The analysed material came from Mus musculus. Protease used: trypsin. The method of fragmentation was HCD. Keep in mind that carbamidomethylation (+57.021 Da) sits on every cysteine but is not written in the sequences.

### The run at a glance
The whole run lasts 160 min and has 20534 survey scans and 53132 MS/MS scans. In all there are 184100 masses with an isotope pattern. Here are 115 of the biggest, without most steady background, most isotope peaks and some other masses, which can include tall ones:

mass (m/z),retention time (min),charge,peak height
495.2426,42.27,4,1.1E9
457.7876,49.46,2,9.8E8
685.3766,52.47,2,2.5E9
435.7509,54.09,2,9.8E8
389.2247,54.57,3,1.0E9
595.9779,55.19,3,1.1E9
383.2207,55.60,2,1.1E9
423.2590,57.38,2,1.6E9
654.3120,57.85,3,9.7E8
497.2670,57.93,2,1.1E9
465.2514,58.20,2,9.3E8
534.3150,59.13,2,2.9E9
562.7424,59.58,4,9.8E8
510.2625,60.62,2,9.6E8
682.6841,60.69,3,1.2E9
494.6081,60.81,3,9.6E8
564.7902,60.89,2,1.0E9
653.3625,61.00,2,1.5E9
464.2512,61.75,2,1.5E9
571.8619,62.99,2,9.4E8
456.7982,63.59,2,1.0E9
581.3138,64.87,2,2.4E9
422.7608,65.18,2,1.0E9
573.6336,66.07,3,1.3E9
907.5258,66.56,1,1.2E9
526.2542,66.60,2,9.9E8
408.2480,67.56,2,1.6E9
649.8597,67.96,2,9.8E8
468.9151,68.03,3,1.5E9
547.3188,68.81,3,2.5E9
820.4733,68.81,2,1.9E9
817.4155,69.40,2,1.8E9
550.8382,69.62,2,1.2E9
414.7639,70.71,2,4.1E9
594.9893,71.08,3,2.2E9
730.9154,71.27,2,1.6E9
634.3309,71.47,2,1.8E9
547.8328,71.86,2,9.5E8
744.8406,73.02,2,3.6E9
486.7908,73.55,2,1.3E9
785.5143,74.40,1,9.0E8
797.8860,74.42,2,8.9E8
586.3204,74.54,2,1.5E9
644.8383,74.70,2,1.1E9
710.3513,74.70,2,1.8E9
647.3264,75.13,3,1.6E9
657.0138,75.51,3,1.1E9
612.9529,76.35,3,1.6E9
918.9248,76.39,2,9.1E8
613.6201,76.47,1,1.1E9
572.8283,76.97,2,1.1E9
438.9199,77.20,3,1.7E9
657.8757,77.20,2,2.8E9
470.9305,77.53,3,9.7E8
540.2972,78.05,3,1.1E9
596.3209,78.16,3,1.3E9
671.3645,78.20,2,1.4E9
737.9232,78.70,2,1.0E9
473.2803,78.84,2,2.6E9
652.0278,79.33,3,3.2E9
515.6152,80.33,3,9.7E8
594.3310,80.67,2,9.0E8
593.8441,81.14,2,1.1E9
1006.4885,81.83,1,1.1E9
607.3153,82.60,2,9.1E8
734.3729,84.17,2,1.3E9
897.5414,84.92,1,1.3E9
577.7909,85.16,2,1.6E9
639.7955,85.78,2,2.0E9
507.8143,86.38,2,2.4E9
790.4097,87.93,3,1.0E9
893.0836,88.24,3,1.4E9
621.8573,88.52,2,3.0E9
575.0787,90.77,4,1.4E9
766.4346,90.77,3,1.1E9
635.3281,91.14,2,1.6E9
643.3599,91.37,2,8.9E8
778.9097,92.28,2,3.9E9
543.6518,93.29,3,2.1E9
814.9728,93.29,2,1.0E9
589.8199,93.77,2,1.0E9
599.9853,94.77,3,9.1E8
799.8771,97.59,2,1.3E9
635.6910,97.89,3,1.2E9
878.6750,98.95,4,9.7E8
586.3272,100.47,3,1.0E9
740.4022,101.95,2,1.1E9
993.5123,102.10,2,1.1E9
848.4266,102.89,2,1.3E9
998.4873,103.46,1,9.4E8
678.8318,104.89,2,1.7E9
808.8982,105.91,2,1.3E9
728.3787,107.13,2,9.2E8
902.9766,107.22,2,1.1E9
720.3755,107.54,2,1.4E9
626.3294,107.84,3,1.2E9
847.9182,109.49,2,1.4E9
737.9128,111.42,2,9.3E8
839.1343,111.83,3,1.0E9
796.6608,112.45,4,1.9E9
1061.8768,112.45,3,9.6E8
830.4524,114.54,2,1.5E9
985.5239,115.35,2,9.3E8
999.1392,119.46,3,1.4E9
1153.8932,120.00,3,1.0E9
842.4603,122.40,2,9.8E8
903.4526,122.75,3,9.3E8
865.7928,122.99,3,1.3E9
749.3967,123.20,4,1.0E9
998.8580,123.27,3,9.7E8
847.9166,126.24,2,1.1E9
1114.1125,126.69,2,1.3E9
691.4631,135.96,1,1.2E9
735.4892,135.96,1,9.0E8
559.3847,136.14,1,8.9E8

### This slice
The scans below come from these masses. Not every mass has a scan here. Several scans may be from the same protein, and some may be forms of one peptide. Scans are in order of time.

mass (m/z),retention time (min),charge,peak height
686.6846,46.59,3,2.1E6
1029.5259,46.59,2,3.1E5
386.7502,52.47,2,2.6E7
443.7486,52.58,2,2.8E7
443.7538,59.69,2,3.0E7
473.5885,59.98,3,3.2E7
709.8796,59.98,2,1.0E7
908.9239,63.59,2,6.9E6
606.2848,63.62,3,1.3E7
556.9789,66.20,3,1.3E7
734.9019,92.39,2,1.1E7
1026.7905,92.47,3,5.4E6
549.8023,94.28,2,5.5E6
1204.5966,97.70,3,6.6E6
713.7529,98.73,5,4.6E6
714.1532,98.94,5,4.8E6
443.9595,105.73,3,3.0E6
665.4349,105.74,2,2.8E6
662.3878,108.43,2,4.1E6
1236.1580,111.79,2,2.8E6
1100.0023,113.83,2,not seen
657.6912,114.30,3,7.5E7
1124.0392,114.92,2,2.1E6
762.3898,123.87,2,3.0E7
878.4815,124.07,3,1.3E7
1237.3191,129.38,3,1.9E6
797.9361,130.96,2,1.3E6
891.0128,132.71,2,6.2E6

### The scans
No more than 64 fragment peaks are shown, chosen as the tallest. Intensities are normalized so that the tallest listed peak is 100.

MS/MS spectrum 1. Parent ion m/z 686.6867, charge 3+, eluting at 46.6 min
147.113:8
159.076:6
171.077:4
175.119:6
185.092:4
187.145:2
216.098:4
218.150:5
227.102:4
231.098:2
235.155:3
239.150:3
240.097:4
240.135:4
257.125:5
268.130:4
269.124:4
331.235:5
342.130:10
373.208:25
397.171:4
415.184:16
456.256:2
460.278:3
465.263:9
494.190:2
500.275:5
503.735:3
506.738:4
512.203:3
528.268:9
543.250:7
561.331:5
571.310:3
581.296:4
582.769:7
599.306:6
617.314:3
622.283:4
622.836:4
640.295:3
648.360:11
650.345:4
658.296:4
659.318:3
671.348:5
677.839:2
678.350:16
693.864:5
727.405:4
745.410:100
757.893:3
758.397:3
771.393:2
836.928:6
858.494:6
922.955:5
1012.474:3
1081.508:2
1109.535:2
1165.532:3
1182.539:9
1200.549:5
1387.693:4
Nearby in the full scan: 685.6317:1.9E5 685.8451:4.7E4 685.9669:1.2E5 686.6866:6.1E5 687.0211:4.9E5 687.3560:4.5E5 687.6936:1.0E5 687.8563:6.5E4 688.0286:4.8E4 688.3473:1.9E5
Peptide: ASQQQKPEDSTIPSTELAK (99%)
Source protein: 26S proteasome non-ATPase regulatory subunit 8 (Psmd8, Q9CX56)
Matched peaks: y1 +K at 147.113, y2 +A at 218.150, y3 +L at 331.235, y4 +E at 460.278, y5 +T at 561.331, y6 +S at 648.360, y7 +P at 745.410, y7++ at 373.208, y8 +I at 858.494, y13 at 1387.693, y14++ +K at 758.397, b2 +AS at 159.076, b5 +QQQ at 543.250, b6 +K at 671.348, b9 +PED at 1012.474, b9++ at 506.738, b11 +ST at 1200.549, y7-H2O at 727.405, b3-H2O at 269.124, b11-H2O at 1182.539, int. PS at 185.092, int. SQ at 216.098, int. PE at 227.102, int. TE at 231.098, int. QQ at 257.125, int. PED at 342.130, int. PSTE at 415.184, int. PSTEL at 528.268, int. PSTELA at 599.306

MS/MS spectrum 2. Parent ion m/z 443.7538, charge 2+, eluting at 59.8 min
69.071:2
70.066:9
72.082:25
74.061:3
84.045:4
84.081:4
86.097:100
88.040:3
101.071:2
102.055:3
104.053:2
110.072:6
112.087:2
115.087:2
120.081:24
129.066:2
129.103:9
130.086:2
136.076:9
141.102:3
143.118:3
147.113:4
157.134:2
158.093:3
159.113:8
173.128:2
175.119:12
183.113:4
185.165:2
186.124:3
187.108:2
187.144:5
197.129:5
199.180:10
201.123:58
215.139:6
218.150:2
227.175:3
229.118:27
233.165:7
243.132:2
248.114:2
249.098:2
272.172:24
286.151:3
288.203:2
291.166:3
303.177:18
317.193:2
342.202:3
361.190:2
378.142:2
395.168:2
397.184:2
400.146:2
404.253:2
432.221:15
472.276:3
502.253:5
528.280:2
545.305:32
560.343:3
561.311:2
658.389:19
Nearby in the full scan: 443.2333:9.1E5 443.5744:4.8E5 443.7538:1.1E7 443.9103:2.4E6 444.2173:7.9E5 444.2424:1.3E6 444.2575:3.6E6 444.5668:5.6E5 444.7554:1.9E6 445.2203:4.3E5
Peptide: DLIIEQR (70%)
Matched peaks: y1 +R at 175.119, y2 +Q at 303.177, y3 +E at 432.221, y4 +I at 545.305, y5 +I at 658.389, b2 +DL at 229.118, b3 +I at 342.202, y1-NH3 at 158.093, y2-NH3 at 286.151, y4-NH3 at 528.280, a1 at 88.040, a2 at 201.123, int. LI-CO at 199.180, int. IE-CO at 215.139, int. LI at 227.175, int. IE at 243.132, immonium E-H2O at 84.045, immonium L/I at 86.097, immonium Q at 101.071, immonium E at 102.055, immonium R-NH3 at 112.087

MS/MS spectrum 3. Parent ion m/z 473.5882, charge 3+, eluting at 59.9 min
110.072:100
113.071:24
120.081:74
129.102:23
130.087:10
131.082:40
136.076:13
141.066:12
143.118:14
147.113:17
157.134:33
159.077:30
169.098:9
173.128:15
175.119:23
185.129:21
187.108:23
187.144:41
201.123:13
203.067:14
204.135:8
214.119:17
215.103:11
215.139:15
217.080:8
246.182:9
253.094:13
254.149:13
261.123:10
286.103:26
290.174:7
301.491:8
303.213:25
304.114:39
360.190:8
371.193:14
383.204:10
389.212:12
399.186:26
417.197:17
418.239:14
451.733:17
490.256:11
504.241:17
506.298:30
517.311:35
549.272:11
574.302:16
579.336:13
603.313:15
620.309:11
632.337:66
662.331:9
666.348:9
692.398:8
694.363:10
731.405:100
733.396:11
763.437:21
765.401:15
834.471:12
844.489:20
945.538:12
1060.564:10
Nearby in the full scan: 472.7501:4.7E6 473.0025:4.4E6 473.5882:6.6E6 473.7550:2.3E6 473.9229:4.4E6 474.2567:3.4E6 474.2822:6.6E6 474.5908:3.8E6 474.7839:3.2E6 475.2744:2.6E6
Peptide: GTISDTIVDVDRK (99%)
Source protein: Dehydrogenase/reductase SDR family member 7B (Dhrs7b, Q99J47)
Matched peaks: y1 +K at 147.113, y2 +R at 303.213, y3 +D at 418.239, y4 +V at 517.311, y5 +D at 632.337, y6 +V at 731.405, y7 +I at 844.489, y8 +T at 945.538, y9 +D at 1060.564, y10++ +S at 574.302, y10+++ at 383.204, b2 +GT at 159.077, y1-H2O at 129.102, y1-NH3 at 130.087, b2-H2O at 141.066, b3-H2O at 254.149, a2 at 131.082, int. SDT-H2O at 286.103, int. SDT at 304.114, int. TISD at 417.197
Likely co-fragmented peptide: LAASVPYVK, 2+, precursor 474.28. Ions: b2 at 185.129, y2 at 246.182, y4 at 506.298, y6 at 692.398, y7 at 763.437, y8 at 834.471

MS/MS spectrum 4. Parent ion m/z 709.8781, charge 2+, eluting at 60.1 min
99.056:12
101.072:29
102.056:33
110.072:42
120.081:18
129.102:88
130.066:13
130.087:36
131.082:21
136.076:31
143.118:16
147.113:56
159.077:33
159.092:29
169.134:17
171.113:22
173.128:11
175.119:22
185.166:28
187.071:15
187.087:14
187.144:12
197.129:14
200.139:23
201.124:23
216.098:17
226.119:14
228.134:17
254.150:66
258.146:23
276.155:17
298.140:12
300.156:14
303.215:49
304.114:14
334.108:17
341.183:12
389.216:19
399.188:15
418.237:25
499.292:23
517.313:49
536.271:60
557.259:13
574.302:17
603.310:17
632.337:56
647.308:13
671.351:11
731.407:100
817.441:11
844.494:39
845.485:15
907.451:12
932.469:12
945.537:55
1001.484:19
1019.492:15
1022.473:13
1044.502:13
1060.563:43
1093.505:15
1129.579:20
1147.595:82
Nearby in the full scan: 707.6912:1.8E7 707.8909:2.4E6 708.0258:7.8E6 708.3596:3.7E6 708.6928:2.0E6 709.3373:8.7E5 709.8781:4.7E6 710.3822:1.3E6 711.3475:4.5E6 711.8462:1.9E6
The same neutral mass as scan 3, in a different charge state and at about the same time. Shared peaks include that scan's y3, y4, y5, y6, y7, y8, y9 and y10++.
Peptide: GTISDTIVDVDRK (99%)
Source protein: Dehydrogenase/reductase SDR family member 7B (Dhrs7b, Q99J47)
Matched peaks: y1 +K at 147.113, y2 +R at 303.215, y3 +D at 418.237, y4 +V at 517.313, y5 +D at 632.337, y6 +V at 731.407, y7 +I at 844.494, y8 +T at 945.537, y9 +D at 1060.563, y10 +S at 1147.595, y10++ at 574.302, b2 +GT at 159.077, y1-H2O at 129.102, y1-NH3 at 130.087, y10-H2O at 1129.579, b3-H2O at 254.150, b4-H2O at 341.183, b6-H2O at 557.259, a2 at 131.082, int. IS-CO at 173.128, int. IS at 201.124, int. SDT at 304.114

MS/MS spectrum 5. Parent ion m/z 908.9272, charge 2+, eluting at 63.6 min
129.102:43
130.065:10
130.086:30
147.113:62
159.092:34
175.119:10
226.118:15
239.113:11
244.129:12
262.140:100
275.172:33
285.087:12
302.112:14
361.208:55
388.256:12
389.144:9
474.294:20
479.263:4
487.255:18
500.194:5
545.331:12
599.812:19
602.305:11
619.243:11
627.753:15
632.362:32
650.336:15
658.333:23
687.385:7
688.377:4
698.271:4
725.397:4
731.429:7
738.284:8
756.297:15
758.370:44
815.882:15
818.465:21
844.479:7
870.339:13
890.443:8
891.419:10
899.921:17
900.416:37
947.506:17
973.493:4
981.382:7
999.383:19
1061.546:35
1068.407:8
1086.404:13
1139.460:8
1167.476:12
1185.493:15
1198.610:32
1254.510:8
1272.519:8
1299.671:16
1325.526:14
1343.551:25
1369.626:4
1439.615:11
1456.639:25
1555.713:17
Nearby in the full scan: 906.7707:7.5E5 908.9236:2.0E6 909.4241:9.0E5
Peptide: WDSETHNESVSALVDK (90%)
Source protein: Condensin complex subunit 2 (Ncaph, Q8C156)
Matched peaks: y1 +K at 147.113, y2 +D at 262.140, y3 +V at 361.208, y4 +L at 474.294, y5 +A at 545.331, y6 +S at 632.362, y7 +V at 731.429, y8 +S at 818.465, y9 +E at 947.506, y10 +N at 1061.546, y11 +H at 1198.610, y11++ at 599.812, y12 +T at 1299.671, y12++ at 650.336, y14++ +SE at 758.370, y15++ +D at 815.882, b2 +WD at 302.112, b3 +S at 389.144, b5 +ET at 619.243, b6 +H at 756.297, b7 +N at 870.339, b8 +E at 999.383, b8++ at 500.194, b9 +S at 1086.404, b10 +V at 1185.493, b11 +S at 1272.519, b12 +A at 1343.551, b13 +L at 1456.639, b14 +V at 1555.713, y1-H2O at 129.102, y1-NH3 at 130.086, y2-H2O at 244.129, b6-H2O at 738.284, b8-H2O at 981.382, b9-H2O at 1068.407, b10-H2O at 1167.476, b11-H2O at 1254.510, b11-H2O++ at 627.753, b12-H2O at 1325.526, b13-NH3 at 1439.615, precursor-H2O++ at 899.921, precursor-NH3++ at 900.416, int. TH at 239.113, immonium W at 159.092

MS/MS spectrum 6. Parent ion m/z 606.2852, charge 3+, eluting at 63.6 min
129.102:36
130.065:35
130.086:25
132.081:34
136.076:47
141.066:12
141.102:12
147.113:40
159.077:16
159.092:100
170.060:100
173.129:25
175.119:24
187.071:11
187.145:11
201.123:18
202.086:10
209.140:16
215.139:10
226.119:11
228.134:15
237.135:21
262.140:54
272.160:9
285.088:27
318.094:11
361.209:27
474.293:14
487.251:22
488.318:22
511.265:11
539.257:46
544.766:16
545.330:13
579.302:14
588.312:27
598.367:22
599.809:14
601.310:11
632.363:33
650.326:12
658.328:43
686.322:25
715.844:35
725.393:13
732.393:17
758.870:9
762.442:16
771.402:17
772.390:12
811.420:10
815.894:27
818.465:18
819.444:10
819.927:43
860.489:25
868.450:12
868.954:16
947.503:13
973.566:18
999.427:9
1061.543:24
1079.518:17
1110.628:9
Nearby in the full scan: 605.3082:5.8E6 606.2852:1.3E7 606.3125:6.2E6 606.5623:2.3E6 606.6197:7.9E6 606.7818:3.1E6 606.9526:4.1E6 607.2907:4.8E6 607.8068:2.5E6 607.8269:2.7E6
Same neutral mass as scan 5, in a different charge state and at about the same time. Recurring here: scan 5's y4, y5, y6, y8, y9, y10, y11++ and y12++.
Peptide: WDSETHNESVSALVDK (99%)
Source protein: Condensin complex subunit 2 (Ncaph, Q8C156)
Matched peaks: y1 +K at 147.113, y2 +D at 262.140, y3 +V at 361.209, y4 +L at 474.293, y5 +A at 545.330, y6 +S at 632.363, y8 +SV at 818.465, y9 +E at 947.503, y10 +N at 1061.543, y11++ +H at 599.809, y12++ +T at 650.326, y1-H2O at 129.102, y1-NH3 at 130.086, int. SAL at 272.160, immonium W at 159.092

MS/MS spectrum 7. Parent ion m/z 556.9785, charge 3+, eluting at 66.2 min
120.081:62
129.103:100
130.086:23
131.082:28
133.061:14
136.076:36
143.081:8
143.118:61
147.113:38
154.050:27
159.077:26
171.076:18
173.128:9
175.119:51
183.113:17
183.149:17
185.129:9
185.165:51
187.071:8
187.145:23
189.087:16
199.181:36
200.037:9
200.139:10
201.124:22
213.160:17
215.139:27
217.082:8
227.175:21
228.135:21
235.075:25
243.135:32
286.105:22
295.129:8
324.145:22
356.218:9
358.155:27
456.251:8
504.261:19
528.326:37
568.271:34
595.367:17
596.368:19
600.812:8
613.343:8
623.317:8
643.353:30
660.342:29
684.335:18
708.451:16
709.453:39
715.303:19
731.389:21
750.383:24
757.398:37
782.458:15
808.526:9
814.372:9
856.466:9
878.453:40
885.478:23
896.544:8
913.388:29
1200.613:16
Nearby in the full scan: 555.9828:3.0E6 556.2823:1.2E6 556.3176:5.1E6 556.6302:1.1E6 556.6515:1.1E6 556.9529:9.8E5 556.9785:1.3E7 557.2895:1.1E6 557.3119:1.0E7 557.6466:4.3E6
Peptide: GLGLKPENLEKDLDK (50%)
Source protein: Lysophosphatidylcholine acyltransferase 1 (Lpcat1, Q3TFD2), if the peptide is right
Matched peaks: y1 +K at 147.113, y10 at 1200.613, y10++ at 600.812, b3 +GLG at 228.135, y1-H2O at 129.103, y1-NH3 at 130.086, a2 at 143.118, a3 at 200.139

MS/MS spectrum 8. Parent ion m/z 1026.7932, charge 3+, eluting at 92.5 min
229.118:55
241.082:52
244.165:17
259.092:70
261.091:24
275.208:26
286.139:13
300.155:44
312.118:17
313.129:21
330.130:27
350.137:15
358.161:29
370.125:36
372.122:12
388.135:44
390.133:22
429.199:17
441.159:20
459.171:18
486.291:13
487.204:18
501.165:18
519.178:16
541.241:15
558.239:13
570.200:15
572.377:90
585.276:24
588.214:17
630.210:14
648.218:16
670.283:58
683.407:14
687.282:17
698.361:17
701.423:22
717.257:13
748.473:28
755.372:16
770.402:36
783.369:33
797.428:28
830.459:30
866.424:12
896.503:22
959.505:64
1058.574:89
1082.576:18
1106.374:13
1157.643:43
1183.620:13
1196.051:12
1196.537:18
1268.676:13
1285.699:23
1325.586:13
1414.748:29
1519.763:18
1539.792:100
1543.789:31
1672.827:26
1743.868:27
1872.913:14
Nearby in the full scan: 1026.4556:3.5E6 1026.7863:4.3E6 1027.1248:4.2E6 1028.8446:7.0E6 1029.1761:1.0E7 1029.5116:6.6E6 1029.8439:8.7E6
Peptide: AEVEEEMEEEEAEEEQVVEEEPTVKK isolated at M+1 (99%)
Source protein: Nucleolar protein 58 (Nop58, Q6DFW4)
Matched peaks: y2 +KK at 275.208, y5 +PTV at 572.377, y6 +E at 701.423, y7 +E at 830.459, y8 +E at 959.505, y9 +V at 1058.574, y10 +V at 1157.643, y11 +Q at 1285.699, y12 +E at 1414.748, y13 +E at 1543.789, y14 +E at 1672.827, y15 +A at 1743.868, y16 +E at 1872.913, y20++ at 1196.051, b3 +AEV at 300.155, b4 +E at 429.199, b5 +E at 558.239, b6 +E at 687.282, y6-H2O at 683.407, y11-NH3 at 1268.676, int. EEA-H2O at 312.118, int. EEA at 330.130, int. EVE at 358.161, int. EEE-H2O at 370.125, int. EEM-H2O at 372.122, int. EEE at 388.135, int. EEM at 390.133, int. EEEA at 459.171, int. EVEE at 487.204, int. EEEM at 519.178

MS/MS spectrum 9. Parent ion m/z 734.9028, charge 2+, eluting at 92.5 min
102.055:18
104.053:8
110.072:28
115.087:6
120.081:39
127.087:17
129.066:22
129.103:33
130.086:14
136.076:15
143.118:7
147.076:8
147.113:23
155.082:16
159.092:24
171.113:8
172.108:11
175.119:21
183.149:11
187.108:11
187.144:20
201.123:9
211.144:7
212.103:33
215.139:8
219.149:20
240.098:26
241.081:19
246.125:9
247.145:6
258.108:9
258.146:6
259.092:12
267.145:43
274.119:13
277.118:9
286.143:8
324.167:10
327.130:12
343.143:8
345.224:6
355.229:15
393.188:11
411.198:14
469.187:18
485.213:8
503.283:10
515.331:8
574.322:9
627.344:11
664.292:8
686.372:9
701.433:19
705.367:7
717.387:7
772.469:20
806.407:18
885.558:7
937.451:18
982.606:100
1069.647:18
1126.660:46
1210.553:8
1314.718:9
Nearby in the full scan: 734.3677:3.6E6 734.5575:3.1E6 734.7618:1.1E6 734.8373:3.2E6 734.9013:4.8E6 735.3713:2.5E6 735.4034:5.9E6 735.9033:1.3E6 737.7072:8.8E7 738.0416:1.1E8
Peptide: GPGMGSPLASVAVVAR (99%)
Source protein: N(6)-L-threonylcarbamoyladenine synthase (Osgep, A0A0R4J1Y3)
Matched peaks: y1 +R at 175.119, y3 +VA at 345.224, y5 +AV at 515.331, y7 +SV at 701.433, y8 +A at 772.469, y9 +L at 885.558, y10 +P at 982.606, y11 +S at 1069.647, y12 +G at 1126.660, y14 +GM at 1314.718, b2 +GP at 155.082, b3 +G at 212.103, b4 +M at 343.143, b6-H2O at 469.187, a2 at 127.087, int. ASV at 258.146, immonium M at 104.053

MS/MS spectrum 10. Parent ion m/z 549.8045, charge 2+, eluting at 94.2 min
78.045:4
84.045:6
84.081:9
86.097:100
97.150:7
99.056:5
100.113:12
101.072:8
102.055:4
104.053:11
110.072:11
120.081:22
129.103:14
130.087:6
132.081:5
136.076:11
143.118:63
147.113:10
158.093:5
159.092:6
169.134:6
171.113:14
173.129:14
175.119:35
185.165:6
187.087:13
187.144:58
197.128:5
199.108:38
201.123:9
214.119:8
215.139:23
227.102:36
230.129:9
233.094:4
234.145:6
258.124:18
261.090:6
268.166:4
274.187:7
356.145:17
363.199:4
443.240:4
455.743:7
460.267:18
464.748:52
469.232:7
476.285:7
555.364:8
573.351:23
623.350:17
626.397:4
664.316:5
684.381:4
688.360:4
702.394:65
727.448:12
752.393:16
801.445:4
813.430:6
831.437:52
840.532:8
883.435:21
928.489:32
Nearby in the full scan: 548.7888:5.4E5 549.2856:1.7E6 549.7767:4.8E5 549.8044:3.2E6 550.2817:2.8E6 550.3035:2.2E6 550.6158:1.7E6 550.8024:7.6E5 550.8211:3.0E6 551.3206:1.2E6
Peptide: GLPEELWVR (90%)
Source protein: HEAT repeat-containing protein 1 (Heatr1, G3X9B1)
Matched peaks: y1 +R at 175.119, y2 +V at 274.187, y3 +W at 460.267, y4 +L at 573.351, y5 +E at 702.394, y6 +E at 831.437, y7 +P at 928.489, y7++ at 464.748, b2 +GL at 171.113, b3 +P at 268.166, y1-NH3 at 158.093, y3-NH3 at 443.240, y5-H2O at 684.381, y6-H2O at 813.430, y7-H2O++ at 455.743, a2 at 143.118, int. PE-CO at 199.108, int. PE at 227.102, int. PEE at 356.145, int. LPEE at 469.232, immonium E-H2O at 84.045, immonium L/I at 86.097, immonium E at 102.055, immonium W at 159.092

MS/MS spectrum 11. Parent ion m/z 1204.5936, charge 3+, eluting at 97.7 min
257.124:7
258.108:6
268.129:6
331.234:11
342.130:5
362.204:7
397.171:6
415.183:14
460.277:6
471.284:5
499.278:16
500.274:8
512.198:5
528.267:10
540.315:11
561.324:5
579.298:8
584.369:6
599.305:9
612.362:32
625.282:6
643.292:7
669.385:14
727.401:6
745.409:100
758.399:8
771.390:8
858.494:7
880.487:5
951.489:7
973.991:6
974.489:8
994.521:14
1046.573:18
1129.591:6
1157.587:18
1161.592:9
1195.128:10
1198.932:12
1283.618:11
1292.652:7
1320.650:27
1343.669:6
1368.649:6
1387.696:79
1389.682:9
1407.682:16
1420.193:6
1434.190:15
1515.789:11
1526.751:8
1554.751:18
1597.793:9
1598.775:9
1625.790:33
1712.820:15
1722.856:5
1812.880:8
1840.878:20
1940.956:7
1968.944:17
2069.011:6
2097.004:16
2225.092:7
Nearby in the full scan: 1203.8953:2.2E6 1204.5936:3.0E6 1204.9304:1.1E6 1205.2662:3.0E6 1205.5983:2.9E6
Against scan 1, this peptide measures about 1553.72 Da heavier. Recurring here: scan 1's y3, y4, y5, y7, y8, y13 and y14++. Shifted by that mass, divided by the ion's charge: that scan's b2 to 1712.820 (b15 here), b5 to 2097.004 (b18 here), b6 to 2225.092 (b19 here), b9++ to 1283.618 (b22++ here).
Peptide: RGWVLGPNNYYSFASQQQKPEDSTIPSTELAK (99%)
Source protein: 26S proteasome non-ATPase regulatory subunit 8 (Psmd8, Q9CX56)
Matched peaks: y3 +LAK at 331.234, y4 +E at 460.277, y5 +T at 561.324, y7 +PS at 745.409, y8 +I at 858.494, y10 +ST at 1046.573, y11 +D at 1161.592, y13 +PE at 1387.696, y14 +K at 1515.789, y14++ at 758.399, b4 at 499.278, b5 +L at 612.362, b6 +G at 669.385, b8 +PN at 880.487, b9 +N at 994.521, b10 +Y at 1157.587, b10++ at 579.298, b11 +Y at 1320.650, b12 +S at 1407.682, b13 +F at 1554.751, b14 +A at 1625.790, b15 +S at 1712.820, b16 +Q at 1840.878, b17 +Q at 1968.944, b18 +Q at 2097.004, b19 +K at 2225.092, b22++ +PED at 1283.618, b25++ +STI at 1434.190, y7-H2O at 727.401, y29-H2O++ at 1597.793, b12-H2O at 1389.682, b24-H2O++ at 1368.649, a4 at 471.284, a5 at 584.369, a10 at 1129.591, a11 at 1292.652, a13 at 1526.751, a16 at 1812.880, a18 at 2069.011, precursor-NH3+++ at 1198.932, int. QQ at 257.124, int. PED at 342.130, int. PSTE at 415.183, int. PSTEL at 528.267, int. PSTELA at 599.305, int. PEDSTI at 643.292
Likely co-fragmented peptide: SLSNVIAHEISHSWTGNLVTNK, 2+, precursor 1204.12. Ions: y3 at 362.204, b9 at 951.489, y12 at 1343.669, y15 at 1722.856

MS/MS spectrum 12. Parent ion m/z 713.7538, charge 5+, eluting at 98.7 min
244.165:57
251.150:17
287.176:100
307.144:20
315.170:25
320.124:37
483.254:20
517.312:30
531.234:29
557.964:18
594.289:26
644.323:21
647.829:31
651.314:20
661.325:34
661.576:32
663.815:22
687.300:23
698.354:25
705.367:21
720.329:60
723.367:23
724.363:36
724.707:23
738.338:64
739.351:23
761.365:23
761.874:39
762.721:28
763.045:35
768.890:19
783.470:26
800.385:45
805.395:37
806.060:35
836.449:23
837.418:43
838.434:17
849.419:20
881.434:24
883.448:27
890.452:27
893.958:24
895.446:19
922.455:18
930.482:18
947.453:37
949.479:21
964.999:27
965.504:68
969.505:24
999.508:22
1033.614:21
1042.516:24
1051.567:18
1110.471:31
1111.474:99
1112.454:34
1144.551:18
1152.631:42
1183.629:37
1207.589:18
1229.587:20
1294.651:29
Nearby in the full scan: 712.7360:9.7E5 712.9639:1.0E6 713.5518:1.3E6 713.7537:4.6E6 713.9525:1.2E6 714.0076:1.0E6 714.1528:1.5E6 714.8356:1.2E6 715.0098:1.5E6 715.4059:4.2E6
Peptide: ALPPAQAEGSPMGADGGQAALHLEPLHFLQCHSR isolated at M+1 (90%)
Source protein: Leucine-rich repeat and WD repeat-containing protein 1 (LRWD1, Q8BUI3)
Matched peaks: y5 at 687.300, y6 +L at 800.385, y7 +F at 947.453, y10 +PLH at 1294.651, y10++ at 647.829, y12++ +LE at 768.890, y13++ +H at 837.418, y14++ +L at 893.958, y16++ +AA at 964.999, y18+++ +GQ at 705.367, y19+++ +G at 724.363, y20+++ +D at 762.721, y22+++ +GA at 805.395, y24+++ +PM at 881.434, b10 at 922.455, b13 +PMG at 1207.589, int. PPAQAE at 594.289, y16++ 13C at 965.504

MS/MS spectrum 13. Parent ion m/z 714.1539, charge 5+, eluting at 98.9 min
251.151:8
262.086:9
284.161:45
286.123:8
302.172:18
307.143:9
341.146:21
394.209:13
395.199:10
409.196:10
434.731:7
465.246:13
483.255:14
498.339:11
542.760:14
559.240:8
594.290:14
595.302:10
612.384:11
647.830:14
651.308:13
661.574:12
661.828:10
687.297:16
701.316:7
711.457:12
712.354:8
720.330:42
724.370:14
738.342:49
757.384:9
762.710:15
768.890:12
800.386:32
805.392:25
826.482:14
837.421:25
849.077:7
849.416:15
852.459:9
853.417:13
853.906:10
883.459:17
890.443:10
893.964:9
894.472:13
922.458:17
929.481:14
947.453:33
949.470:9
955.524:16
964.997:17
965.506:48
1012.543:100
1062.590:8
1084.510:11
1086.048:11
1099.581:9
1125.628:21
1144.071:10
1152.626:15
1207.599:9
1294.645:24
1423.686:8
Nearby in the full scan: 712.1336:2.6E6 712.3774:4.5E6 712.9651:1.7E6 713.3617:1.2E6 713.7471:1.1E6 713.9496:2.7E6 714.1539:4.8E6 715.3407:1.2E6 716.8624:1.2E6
Peptide: ALPPAQAEGSPMGADGGQAALHLEPLHFLQCHSR isolated at M+3 (99%)
Source protein: Leucine-rich repeat and WD repeat-containing protein 1 (LRWD1, Q8BUI3)
Matched peaks: y4 at 559.240, y5 +Q at 687.297, y6 +L at 800.386, y7 +F at 947.453, y8 +H at 1084.510, y8++ at 542.760, y10 +PL at 1294.645, y10++ at 647.830, y11 +E at 1423.686, y11++ at 712.354, y12++ +L at 768.890, y13++ +H at 837.421, y14++ +L at 893.964, y15++ +A at 929.481, y16++ +A at 964.997, y19++ +GGQ at 1086.048, y19+++ at 724.370, y20+++ +D at 762.710, y22+++ +GA at 805.392, y23+++ +M at 849.077, b10 at 922.458, a10 at 894.472, int. PMG at 286.123, int. PPAQ at 394.209, int. PPAQA at 465.246, int. PPAQAE at 594.290, y23+++ 13C at 849.416, y16++ 13C at 965.506

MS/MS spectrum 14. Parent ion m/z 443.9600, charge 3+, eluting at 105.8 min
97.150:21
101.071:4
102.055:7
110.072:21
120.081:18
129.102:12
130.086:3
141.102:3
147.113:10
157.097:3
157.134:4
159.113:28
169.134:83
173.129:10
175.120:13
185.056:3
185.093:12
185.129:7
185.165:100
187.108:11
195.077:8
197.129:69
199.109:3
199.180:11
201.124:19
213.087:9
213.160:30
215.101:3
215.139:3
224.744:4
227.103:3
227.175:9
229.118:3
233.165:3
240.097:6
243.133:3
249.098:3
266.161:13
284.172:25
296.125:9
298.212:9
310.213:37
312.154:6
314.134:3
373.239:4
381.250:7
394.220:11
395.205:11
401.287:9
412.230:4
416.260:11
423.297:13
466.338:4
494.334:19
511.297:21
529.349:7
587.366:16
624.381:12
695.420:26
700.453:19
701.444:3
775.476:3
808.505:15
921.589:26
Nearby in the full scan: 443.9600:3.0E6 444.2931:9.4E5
Peptide: LVPVLLAIVQHK (99%)
Source protein: HEAT repeat-containing protein 1 (Heatr1, G3X9B1)
Matched peaks: y1 +K at 147.113, y2 +H at 284.172, y3 +Q at 412.230, y4 +V at 511.297, y5 +I at 624.381, y6 +A at 695.420, y7 +L at 808.505, y8 +L at 921.589, y10+++ +PV at 373.239, b2 +LV at 213.160, b3 +P at 310.213, y1-H2O at 129.102, y1-NH3 at 130.086, y2-H2O at 266.161, y3-H2O at 394.220, y3-NH3 at 395.205, a2 at 185.165, int. LLA at 298.212, int. PVLL at 423.297, int. PVLLA at 494.334, immonium Q at 101.071, immonium H at 110.072

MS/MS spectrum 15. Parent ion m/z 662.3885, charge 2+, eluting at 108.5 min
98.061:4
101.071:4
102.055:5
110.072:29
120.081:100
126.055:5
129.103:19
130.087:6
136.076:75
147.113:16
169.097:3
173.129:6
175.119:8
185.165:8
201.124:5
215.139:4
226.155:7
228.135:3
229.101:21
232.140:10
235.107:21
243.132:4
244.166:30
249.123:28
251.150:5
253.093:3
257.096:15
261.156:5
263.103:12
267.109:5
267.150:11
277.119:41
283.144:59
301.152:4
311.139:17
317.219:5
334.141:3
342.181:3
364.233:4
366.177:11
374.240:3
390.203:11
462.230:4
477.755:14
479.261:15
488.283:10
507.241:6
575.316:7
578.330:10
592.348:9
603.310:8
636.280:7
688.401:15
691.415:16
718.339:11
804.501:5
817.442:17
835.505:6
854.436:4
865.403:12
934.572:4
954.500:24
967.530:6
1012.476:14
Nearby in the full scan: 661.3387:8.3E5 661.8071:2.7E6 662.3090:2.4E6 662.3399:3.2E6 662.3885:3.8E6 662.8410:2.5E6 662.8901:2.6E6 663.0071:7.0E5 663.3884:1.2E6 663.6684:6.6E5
Peptide: FELVIDHLIPK (99%)
Source protein: HEAT repeat-containing protein 1 (Heatr1, G3X9B1)
Matched peaks: y1 +K at 147.113, y2 +P at 244.166, y7 at 835.505, y8 +V at 934.572, b2 +FE at 277.119, b3 +L at 390.203, b7 at 854.436, b8 +L at 967.530, y1-H2O at 129.103, y1-NH3 at 130.087, y2-H2O at 226.155, a2 at 249.123, int. HLI at 364.233, int. IDH at 366.177, int. IDHL at 479.261, immonium E at 102.055, immonium H at 110.072, immonium F at 120.081

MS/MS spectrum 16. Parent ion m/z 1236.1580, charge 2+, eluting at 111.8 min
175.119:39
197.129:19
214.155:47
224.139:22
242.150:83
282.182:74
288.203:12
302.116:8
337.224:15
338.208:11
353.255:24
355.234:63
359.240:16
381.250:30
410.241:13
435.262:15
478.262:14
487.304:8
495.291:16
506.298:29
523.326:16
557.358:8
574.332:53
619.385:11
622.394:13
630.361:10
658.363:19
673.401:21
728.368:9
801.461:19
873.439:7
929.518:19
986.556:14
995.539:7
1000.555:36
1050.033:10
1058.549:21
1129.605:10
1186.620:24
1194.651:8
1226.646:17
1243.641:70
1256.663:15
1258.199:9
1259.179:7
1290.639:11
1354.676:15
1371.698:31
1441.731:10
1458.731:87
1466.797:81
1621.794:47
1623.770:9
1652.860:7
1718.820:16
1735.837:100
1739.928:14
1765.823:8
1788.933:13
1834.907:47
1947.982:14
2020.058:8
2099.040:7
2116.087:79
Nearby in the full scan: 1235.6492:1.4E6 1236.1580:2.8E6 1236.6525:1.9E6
Peptide: QLIPALVNYSQGGEAQQVSQAIR isolated at M+1 (99%)
Source protein: Vacuolar protein sorting-associated protein 18 homolog (Vps18, Q8R307)
Matched peaks: y1 +R at 175.119, y2 +I at 288.203, y3 +A at 359.240, y4 +Q at 487.304, y5 +S at 574.332, y6 +V at 673.401, y7 +Q at 801.461, y8 +Q at 929.518, y9 +A at 1000.555, y10 +E at 1129.605, y11 +G at 1186.620, y12 +G at 1243.641, y13 +Q at 1371.698, y14 +S at 1458.731, y15 +Y at 1621.794, y16 +N at 1735.837, y17 +V at 1834.907, y18 +L at 1947.982, y20 +PA at 2116.087, y20++ at 1058.549, b2 +QL at 242.150, b3 +I at 355.234, b5 +PA at 523.326, y13-NH3 at 1354.676, y16-NH3 at 1718.820, y20-NH3 at 2099.040, y20-NH3++ at 1050.033, b2-H2O at 224.139, b3-H2O at 337.224, b3-NH3 at 338.208, b4-NH3 at 435.262, b5-NH3 at 506.298, b6-NH3 at 619.385, a2 at 214.155, precursor-H2O++ at 1226.646, int. IPA at 282.182, int. PALV at 381.250, int. PALVN at 495.291

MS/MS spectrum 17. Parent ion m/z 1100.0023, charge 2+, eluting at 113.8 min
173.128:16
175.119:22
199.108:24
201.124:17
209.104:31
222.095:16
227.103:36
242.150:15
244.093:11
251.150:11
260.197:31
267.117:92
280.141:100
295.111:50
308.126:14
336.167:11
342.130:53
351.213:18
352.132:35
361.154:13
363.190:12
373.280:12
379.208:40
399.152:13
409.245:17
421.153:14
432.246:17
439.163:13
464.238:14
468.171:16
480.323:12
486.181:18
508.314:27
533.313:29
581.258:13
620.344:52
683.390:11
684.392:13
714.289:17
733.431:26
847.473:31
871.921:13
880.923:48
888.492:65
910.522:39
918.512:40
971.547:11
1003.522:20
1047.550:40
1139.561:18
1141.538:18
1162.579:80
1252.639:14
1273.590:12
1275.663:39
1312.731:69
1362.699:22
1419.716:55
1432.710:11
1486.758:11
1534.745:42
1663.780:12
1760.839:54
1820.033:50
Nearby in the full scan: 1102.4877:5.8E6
Peptide: MYGSPEDGSIDEANLSCILK (99%)
Source protein: Lysophosphatidylcholine acyltransferase 1 (Lpcat1, Q3TFD2)
Matched peaks: y2 +LK at 260.197, y3 +I at 373.280, y4 +C at 533.313, y5 +S at 620.344, y6 +L at 733.431, y7 +N at 847.473, y8 +A at 918.512, y9 +E at 1047.550, y10 +D at 1162.579, y11 +I at 1275.663, y12 +S at 1362.699, y13 +G at 1419.716, y14 +D at 1534.745, y15 +E at 1663.780, y16 +P at 1760.839, y16++ at 880.923, b2 +MY at 295.111, b3 +G at 352.132, b4 +S at 439.163, y16-H2O++ at 871.921, b4-H2O at 421.153, a2 at 267.117, int. SI-CO at 173.128, int. PE-CO at 199.108, int. SI at 201.124, int. PE at 227.103, int. YGS at 308.126, int. PED at 342.130, int. LSC at 361.154, int. PEDG at 399.152, int. PEDGS at 486.181

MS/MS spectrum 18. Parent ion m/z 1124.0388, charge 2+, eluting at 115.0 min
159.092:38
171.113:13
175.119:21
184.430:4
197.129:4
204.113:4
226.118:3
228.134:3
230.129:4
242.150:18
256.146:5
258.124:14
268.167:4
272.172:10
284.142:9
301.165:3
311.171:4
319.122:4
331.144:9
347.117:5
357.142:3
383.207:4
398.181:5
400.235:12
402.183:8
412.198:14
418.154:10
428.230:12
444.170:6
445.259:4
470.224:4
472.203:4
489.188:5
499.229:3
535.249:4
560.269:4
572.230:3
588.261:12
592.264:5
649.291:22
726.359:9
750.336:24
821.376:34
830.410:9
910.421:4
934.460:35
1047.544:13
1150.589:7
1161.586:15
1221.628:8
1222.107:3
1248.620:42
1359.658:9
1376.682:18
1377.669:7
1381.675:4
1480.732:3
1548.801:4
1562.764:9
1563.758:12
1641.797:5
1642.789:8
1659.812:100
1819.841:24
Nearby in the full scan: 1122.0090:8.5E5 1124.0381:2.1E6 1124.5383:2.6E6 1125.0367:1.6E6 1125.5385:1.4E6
Peptide: AVAWCPWQSNILATGGGTSDR (99%)
Source protein: Cell division cycle protein 20 homolog (Cdc20, Q9JJ66)
Matched peaks: y1 +R at 175.119, y5 at 535.249, y6 +G at 592.264, y7 +G at 649.291, y8 +T at 750.336, y9 +A at 821.376, y10 +L at 934.460, y11 +I at 1047.544, y12 +N at 1161.586, y13 +S at 1248.620, y14 +Q at 1376.682, y15 +W at 1562.764, y16 +P at 1659.812, y16++ at 830.410, y17 +C at 1819.841, y17++ at 910.421, b2 +AV at 171.113, b3 +A at 242.150, b4 +W at 428.230, b5 +C at 588.261, y14-NH3 at 1359.658, y16-H2O at 1641.797, y16-NH3 at 1642.789, a4 at 400.235, a5 at 560.269, int. NI at 228.134, int. AW-CO at 230.129, int. PW-CO at 256.146, int. AW at 258.124, int. PW at 284.142, int. WC-CO at 319.122, int. WC at 347.117, int. PWQ at 412.198, int. AWC at 418.154, int. WCP at 444.170, int. PWQS at 499.229, int. CPWQ at 572.230, int. PWQSNI at 726.359, immonium W at 159.092, y15 13C at 1563.758

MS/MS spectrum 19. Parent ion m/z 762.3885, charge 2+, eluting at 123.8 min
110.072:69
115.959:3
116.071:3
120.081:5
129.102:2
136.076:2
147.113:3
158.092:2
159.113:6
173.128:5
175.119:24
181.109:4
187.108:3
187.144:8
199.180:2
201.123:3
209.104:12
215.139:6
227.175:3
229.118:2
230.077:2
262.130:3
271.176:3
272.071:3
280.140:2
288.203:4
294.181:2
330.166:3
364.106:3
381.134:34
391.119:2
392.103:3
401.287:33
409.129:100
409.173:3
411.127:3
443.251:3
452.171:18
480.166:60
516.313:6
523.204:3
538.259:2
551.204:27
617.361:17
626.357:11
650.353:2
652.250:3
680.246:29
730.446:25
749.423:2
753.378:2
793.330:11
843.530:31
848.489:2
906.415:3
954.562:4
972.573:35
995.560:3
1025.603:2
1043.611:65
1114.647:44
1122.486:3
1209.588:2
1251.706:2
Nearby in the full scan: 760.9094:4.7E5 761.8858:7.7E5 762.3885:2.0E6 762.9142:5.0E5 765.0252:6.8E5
Peptide: none found

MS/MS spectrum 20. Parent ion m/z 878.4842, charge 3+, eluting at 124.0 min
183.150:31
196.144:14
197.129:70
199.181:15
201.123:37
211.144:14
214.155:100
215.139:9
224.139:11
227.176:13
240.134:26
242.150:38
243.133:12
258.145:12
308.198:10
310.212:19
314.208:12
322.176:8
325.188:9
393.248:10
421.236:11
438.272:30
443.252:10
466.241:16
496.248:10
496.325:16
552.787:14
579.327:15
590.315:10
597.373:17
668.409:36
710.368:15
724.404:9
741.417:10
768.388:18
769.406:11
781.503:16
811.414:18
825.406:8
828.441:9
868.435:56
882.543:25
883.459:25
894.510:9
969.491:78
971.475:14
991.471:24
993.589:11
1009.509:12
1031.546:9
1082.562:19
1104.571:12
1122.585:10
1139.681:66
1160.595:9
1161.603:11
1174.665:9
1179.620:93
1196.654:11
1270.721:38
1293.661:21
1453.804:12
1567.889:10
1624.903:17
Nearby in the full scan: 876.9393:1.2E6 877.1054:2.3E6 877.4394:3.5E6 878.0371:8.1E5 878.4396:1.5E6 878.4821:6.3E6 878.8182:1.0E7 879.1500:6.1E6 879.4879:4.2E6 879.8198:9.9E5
Peptide: QIPVLQTNN[Deamidated]GPSLMGLSTIATHLVK (85%); alternatively QIPVLQTN[Deamidated]NGPSLMGLSTIATHLVK (10%)
Source protein: Eukaryotic translation elongation factor 1 epsilon-1 (Eef1e1, Q9D1M4)
Matched peaks under the best match: y4 at 496.325, y5 +T at 597.373, y6 +A at 668.409, y8 +TI at 882.543, y11 +GLS at 1139.681, y12 +M at 1270.721, y15 +PSL at 1567.889, y16 +G at 1624.903, y23++ at 1196.654, b2 +QI at 242.150, b4 +PV at 438.272, b8 at 894.510, y14-NH3 at 1453.804, b2-H2O at 224.139, b3-NH3 at 322.176, a2 at 214.155, int. GLS-H2O at 240.134, int. GLS at 258.145, int. IPV at 310.212
Likely co-fragmented peptide: SLIEKPPILGGSFNPITGTMLSGFR, 3+, precursor 878.14. Ions: b2 at 201.123, b3 at 314.208, b4 at 443.252, y4 at 466.241, y5 at 579.327, y6 at 710.368, y7 at 811.414, y8 at 868.435, y10 at 1082.562, y11 at 1179.620, y12 at 1293.661

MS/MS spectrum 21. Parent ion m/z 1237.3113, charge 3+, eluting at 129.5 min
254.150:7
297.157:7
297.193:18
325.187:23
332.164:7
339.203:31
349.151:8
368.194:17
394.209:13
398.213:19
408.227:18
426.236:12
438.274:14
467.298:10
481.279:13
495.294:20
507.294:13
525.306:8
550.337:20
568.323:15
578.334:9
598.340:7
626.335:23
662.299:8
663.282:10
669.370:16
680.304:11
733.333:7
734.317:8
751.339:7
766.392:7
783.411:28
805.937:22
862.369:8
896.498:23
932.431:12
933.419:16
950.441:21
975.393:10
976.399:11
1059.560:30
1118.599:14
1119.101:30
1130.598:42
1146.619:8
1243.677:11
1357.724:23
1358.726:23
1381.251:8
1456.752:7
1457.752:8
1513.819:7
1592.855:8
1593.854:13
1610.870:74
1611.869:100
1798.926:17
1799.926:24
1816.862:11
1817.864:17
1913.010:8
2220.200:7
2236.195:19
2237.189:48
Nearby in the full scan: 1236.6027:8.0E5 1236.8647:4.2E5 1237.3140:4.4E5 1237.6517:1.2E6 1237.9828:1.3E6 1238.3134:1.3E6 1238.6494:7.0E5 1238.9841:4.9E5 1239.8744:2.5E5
Peptide: SMLSNFAQAPQLSVPGGLLGMPGVNIAYLNTGIGGHK (90%)
Source protein: Transcriptional repressor p66-beta (Gatad2b, Q8VHR5)
Matched peaks: y4 at 398.213, y6 +GI at 568.323, y7 +T at 669.370, y8 +N at 783.411, y9 +L at 896.498, y10 +Y at 1059.560, y11 +A at 1130.598, y12 +I at 1243.677, y13 +N at 1357.724, y15 +GV at 1513.819, y16 +P at 1610.870, y16++ at 805.937, y23 at 2236.195, y23++ at 1118.599, b3 +SML at 332.164, b6 +SNF at 680.304, b7 +A at 751.339, b9 +QA at 950.441, b18 at 1798.926, y8-NH3 at 766.392, y16-H2O at 1592.855, y16-NH3 at 1593.854, b6-H2O at 662.299, b6-NH3 at 663.282, b7-H2O at 733.333, b7-NH3 at 734.317, b8-NH3 at 862.369, b9-H2O at 932.431, b9-NH3 at 933.419, int. VPG at 254.150, int. QAP at 297.157, int. PGGL at 325.187, int. PQL at 339.203, int. SNF at 349.151, int. AQAP at 368.194, int. PQLS at 426.236, int. PGGLL at 438.274, int. PGVNI at 481.279, int. PGGLLG at 495.294, int. PQLSV at 525.306, y23++ 13C at 1119.101, y13 13C at 1358.726, y16 13C at 1611.869, b18 13C at 1799.926, y23 13C at 2237.189

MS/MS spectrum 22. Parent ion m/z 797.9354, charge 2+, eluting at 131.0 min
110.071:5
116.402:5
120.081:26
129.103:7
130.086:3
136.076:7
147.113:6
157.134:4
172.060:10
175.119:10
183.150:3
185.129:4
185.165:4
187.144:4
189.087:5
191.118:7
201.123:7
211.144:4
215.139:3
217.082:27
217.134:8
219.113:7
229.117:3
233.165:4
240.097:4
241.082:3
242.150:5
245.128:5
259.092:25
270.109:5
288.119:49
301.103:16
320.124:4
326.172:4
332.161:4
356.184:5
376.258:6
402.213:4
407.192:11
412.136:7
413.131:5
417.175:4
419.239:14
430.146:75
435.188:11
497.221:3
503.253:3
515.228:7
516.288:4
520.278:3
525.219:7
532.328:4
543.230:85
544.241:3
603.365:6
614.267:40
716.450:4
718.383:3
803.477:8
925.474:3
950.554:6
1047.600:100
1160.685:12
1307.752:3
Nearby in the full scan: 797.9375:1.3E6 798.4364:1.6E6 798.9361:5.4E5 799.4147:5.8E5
Peptide: SEAFLPFSIALPFR (99%)
Source protein: BLOC-2 complex member HPS5 (Hps5, P59438)
Matched peaks: y1 +R at 175.119, y3 +PF at 419.239, y4 +L at 532.328, y5 +A at 603.365, y6 +I at 716.450, y7 +S at 803.477, y8 +F at 950.554, y9 +P at 1047.600, y10 +L at 1160.685, y11 +F at 1307.752, b2 +SE at 217.082, b3 +A at 288.119, b4 +F at 435.188, y3-NH3 at 402.213, b3-H2O at 270.109, b4-H2O at 417.175, a2 at 189.087, a4 at 407.192, int. IA-CO at 157.134, int. LP-CO at 183.150, int. IA at 185.129, int. AF-CO at 191.118, int. SI at 201.123, int. LP at 211.144, int. PF-CO at 217.134, int. AF at 219.113, int. PF at 245.128, int. PFS at 332.161, immonium F at 120.081

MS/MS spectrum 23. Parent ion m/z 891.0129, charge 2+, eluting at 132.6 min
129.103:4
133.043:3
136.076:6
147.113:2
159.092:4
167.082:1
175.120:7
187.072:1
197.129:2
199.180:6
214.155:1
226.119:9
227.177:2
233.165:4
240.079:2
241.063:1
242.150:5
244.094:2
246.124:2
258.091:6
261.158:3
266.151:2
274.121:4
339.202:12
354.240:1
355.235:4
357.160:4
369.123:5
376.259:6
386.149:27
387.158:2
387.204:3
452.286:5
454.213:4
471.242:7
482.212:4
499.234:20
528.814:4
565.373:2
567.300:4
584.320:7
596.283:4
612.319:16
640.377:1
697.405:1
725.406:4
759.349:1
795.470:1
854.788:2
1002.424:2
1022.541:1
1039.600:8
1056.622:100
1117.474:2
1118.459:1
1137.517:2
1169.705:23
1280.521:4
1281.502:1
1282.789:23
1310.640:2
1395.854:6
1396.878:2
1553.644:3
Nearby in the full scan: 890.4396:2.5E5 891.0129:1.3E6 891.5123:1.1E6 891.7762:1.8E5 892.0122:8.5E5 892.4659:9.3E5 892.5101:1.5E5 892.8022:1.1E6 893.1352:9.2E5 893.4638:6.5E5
Peptide: CPQILIPPLFNLLSR (90%)
Source protein: HEAT repeat-containing protein 1 (Heatr1, G3X9B1)
Matched peaks: y1 +R at 175.120, y9 at 1056.622, y9++ at 528.814, y10 +I at 1169.705, y11 +L at 1282.789, b2 +CP at 258.091, b3 +Q at 386.149, b4 +I at 499.234, b5 +L at 612.319, b6 +I at 725.406, y9-NH3 at 1039.600, b2-H2O at 240.079, b3-NH3 at 369.123, b4-NH3 at 482.212, a1 at 133.043, a4 at 471.242, a5 at 584.320, a6 at 697.405, int. IL-CO at 199.180, int. QI-CO at 214.155, int. PQ at 226.119, int. IL at 227.177, int. LF-CO at 233.165, int. QI at 242.150, int. LF at 261.158, int. PQI at 339.202, int. QIL at 355.235, int. PQIL at 452.286, int. PQILI at 565.373

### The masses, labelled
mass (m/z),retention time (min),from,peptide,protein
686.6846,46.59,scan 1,ASQQQKPEDSTIPSTELAK,Psmd8
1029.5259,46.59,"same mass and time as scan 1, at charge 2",ASQQQKPEDSTIPSTELAK,Psmd8
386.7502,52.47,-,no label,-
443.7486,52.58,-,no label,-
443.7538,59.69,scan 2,DLIIEQR (uncertain),-
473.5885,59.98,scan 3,GTISDTIVDVDRK,Dhrs7b
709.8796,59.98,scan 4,GTISDTIVDVDRK,Dhrs7b
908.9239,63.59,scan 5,WDSETHNESVSALVDK,Ncaph
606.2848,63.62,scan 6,WDSETHNESVSALVDK,Ncaph
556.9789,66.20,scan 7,GLGLKPENLEKDLDK (uncertain),"Lpcat1, if the peptide is right"
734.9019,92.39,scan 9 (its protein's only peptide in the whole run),GPGMGSPLASVAVVAR,Osgep (rests on one peptide)
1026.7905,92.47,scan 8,AEVEEEMEEEEAEEEQVVEEEPTVKK isolated at M+1,Nop58
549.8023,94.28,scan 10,GLPEELWVR,Heatr1
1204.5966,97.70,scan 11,RGWVLGPNNYYSFASQQQKPEDSTIPSTELAK,Psmd8
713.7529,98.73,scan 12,ALPPAQAEGSPMGADGGQAALHLEPLHFLQCHSR isolated at M+1,LRWD1
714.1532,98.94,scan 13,ALPPAQAEGSPMGADGGQAALHLEPLHFLQCHSR isolated at M+3,LRWD1
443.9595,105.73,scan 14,LVPVLLAIVQHK,Heatr1
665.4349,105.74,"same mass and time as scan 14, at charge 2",LVPVLLAIVQHK,Heatr1
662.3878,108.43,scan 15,FELVIDHLIPK,Heatr1
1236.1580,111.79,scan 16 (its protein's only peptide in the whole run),QLIPALVNYSQGGEAQQVSQAIR isolated at M+1,Vps18 (rests on one peptide)
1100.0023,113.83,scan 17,MYGSPEDGSIDEANLSCILK,Lpcat1
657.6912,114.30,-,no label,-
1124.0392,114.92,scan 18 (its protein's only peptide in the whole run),AVAWCPWQSNILATGGGTSDR,Cdc20 (rests on one peptide)
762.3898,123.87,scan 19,no label,-
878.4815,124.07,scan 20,QIPVLQTNN[Deamidated]GPSLMGLSTIATHLVK (site uncertain),Eef1e1
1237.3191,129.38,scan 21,SMLSNFAQAPQLSVPGGLLGMPGVNIAYLNTGIGGHK,Gatad2b
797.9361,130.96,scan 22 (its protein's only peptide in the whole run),SEAFLPFSIALPFR,Hps5 (rests on one peptide)
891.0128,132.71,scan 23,CPQILIPPLFNLLSR,Heatr1

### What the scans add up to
- Scans 1 and 11: 2 peptides of 26S proteasome non-ATPase regulatory subunit 8 (Psmd8, Q9CX56). These scans cover residues 309-340 of its 353 residues.
- Scans 10, 14, 15 and 23: 4 peptides of HEAT repeat-containing protein 1 (Heatr1, G3X9B1). These scans cover residues 762-770, 952-962, 1222-1236 and 1643-1654 of its 2143 residues.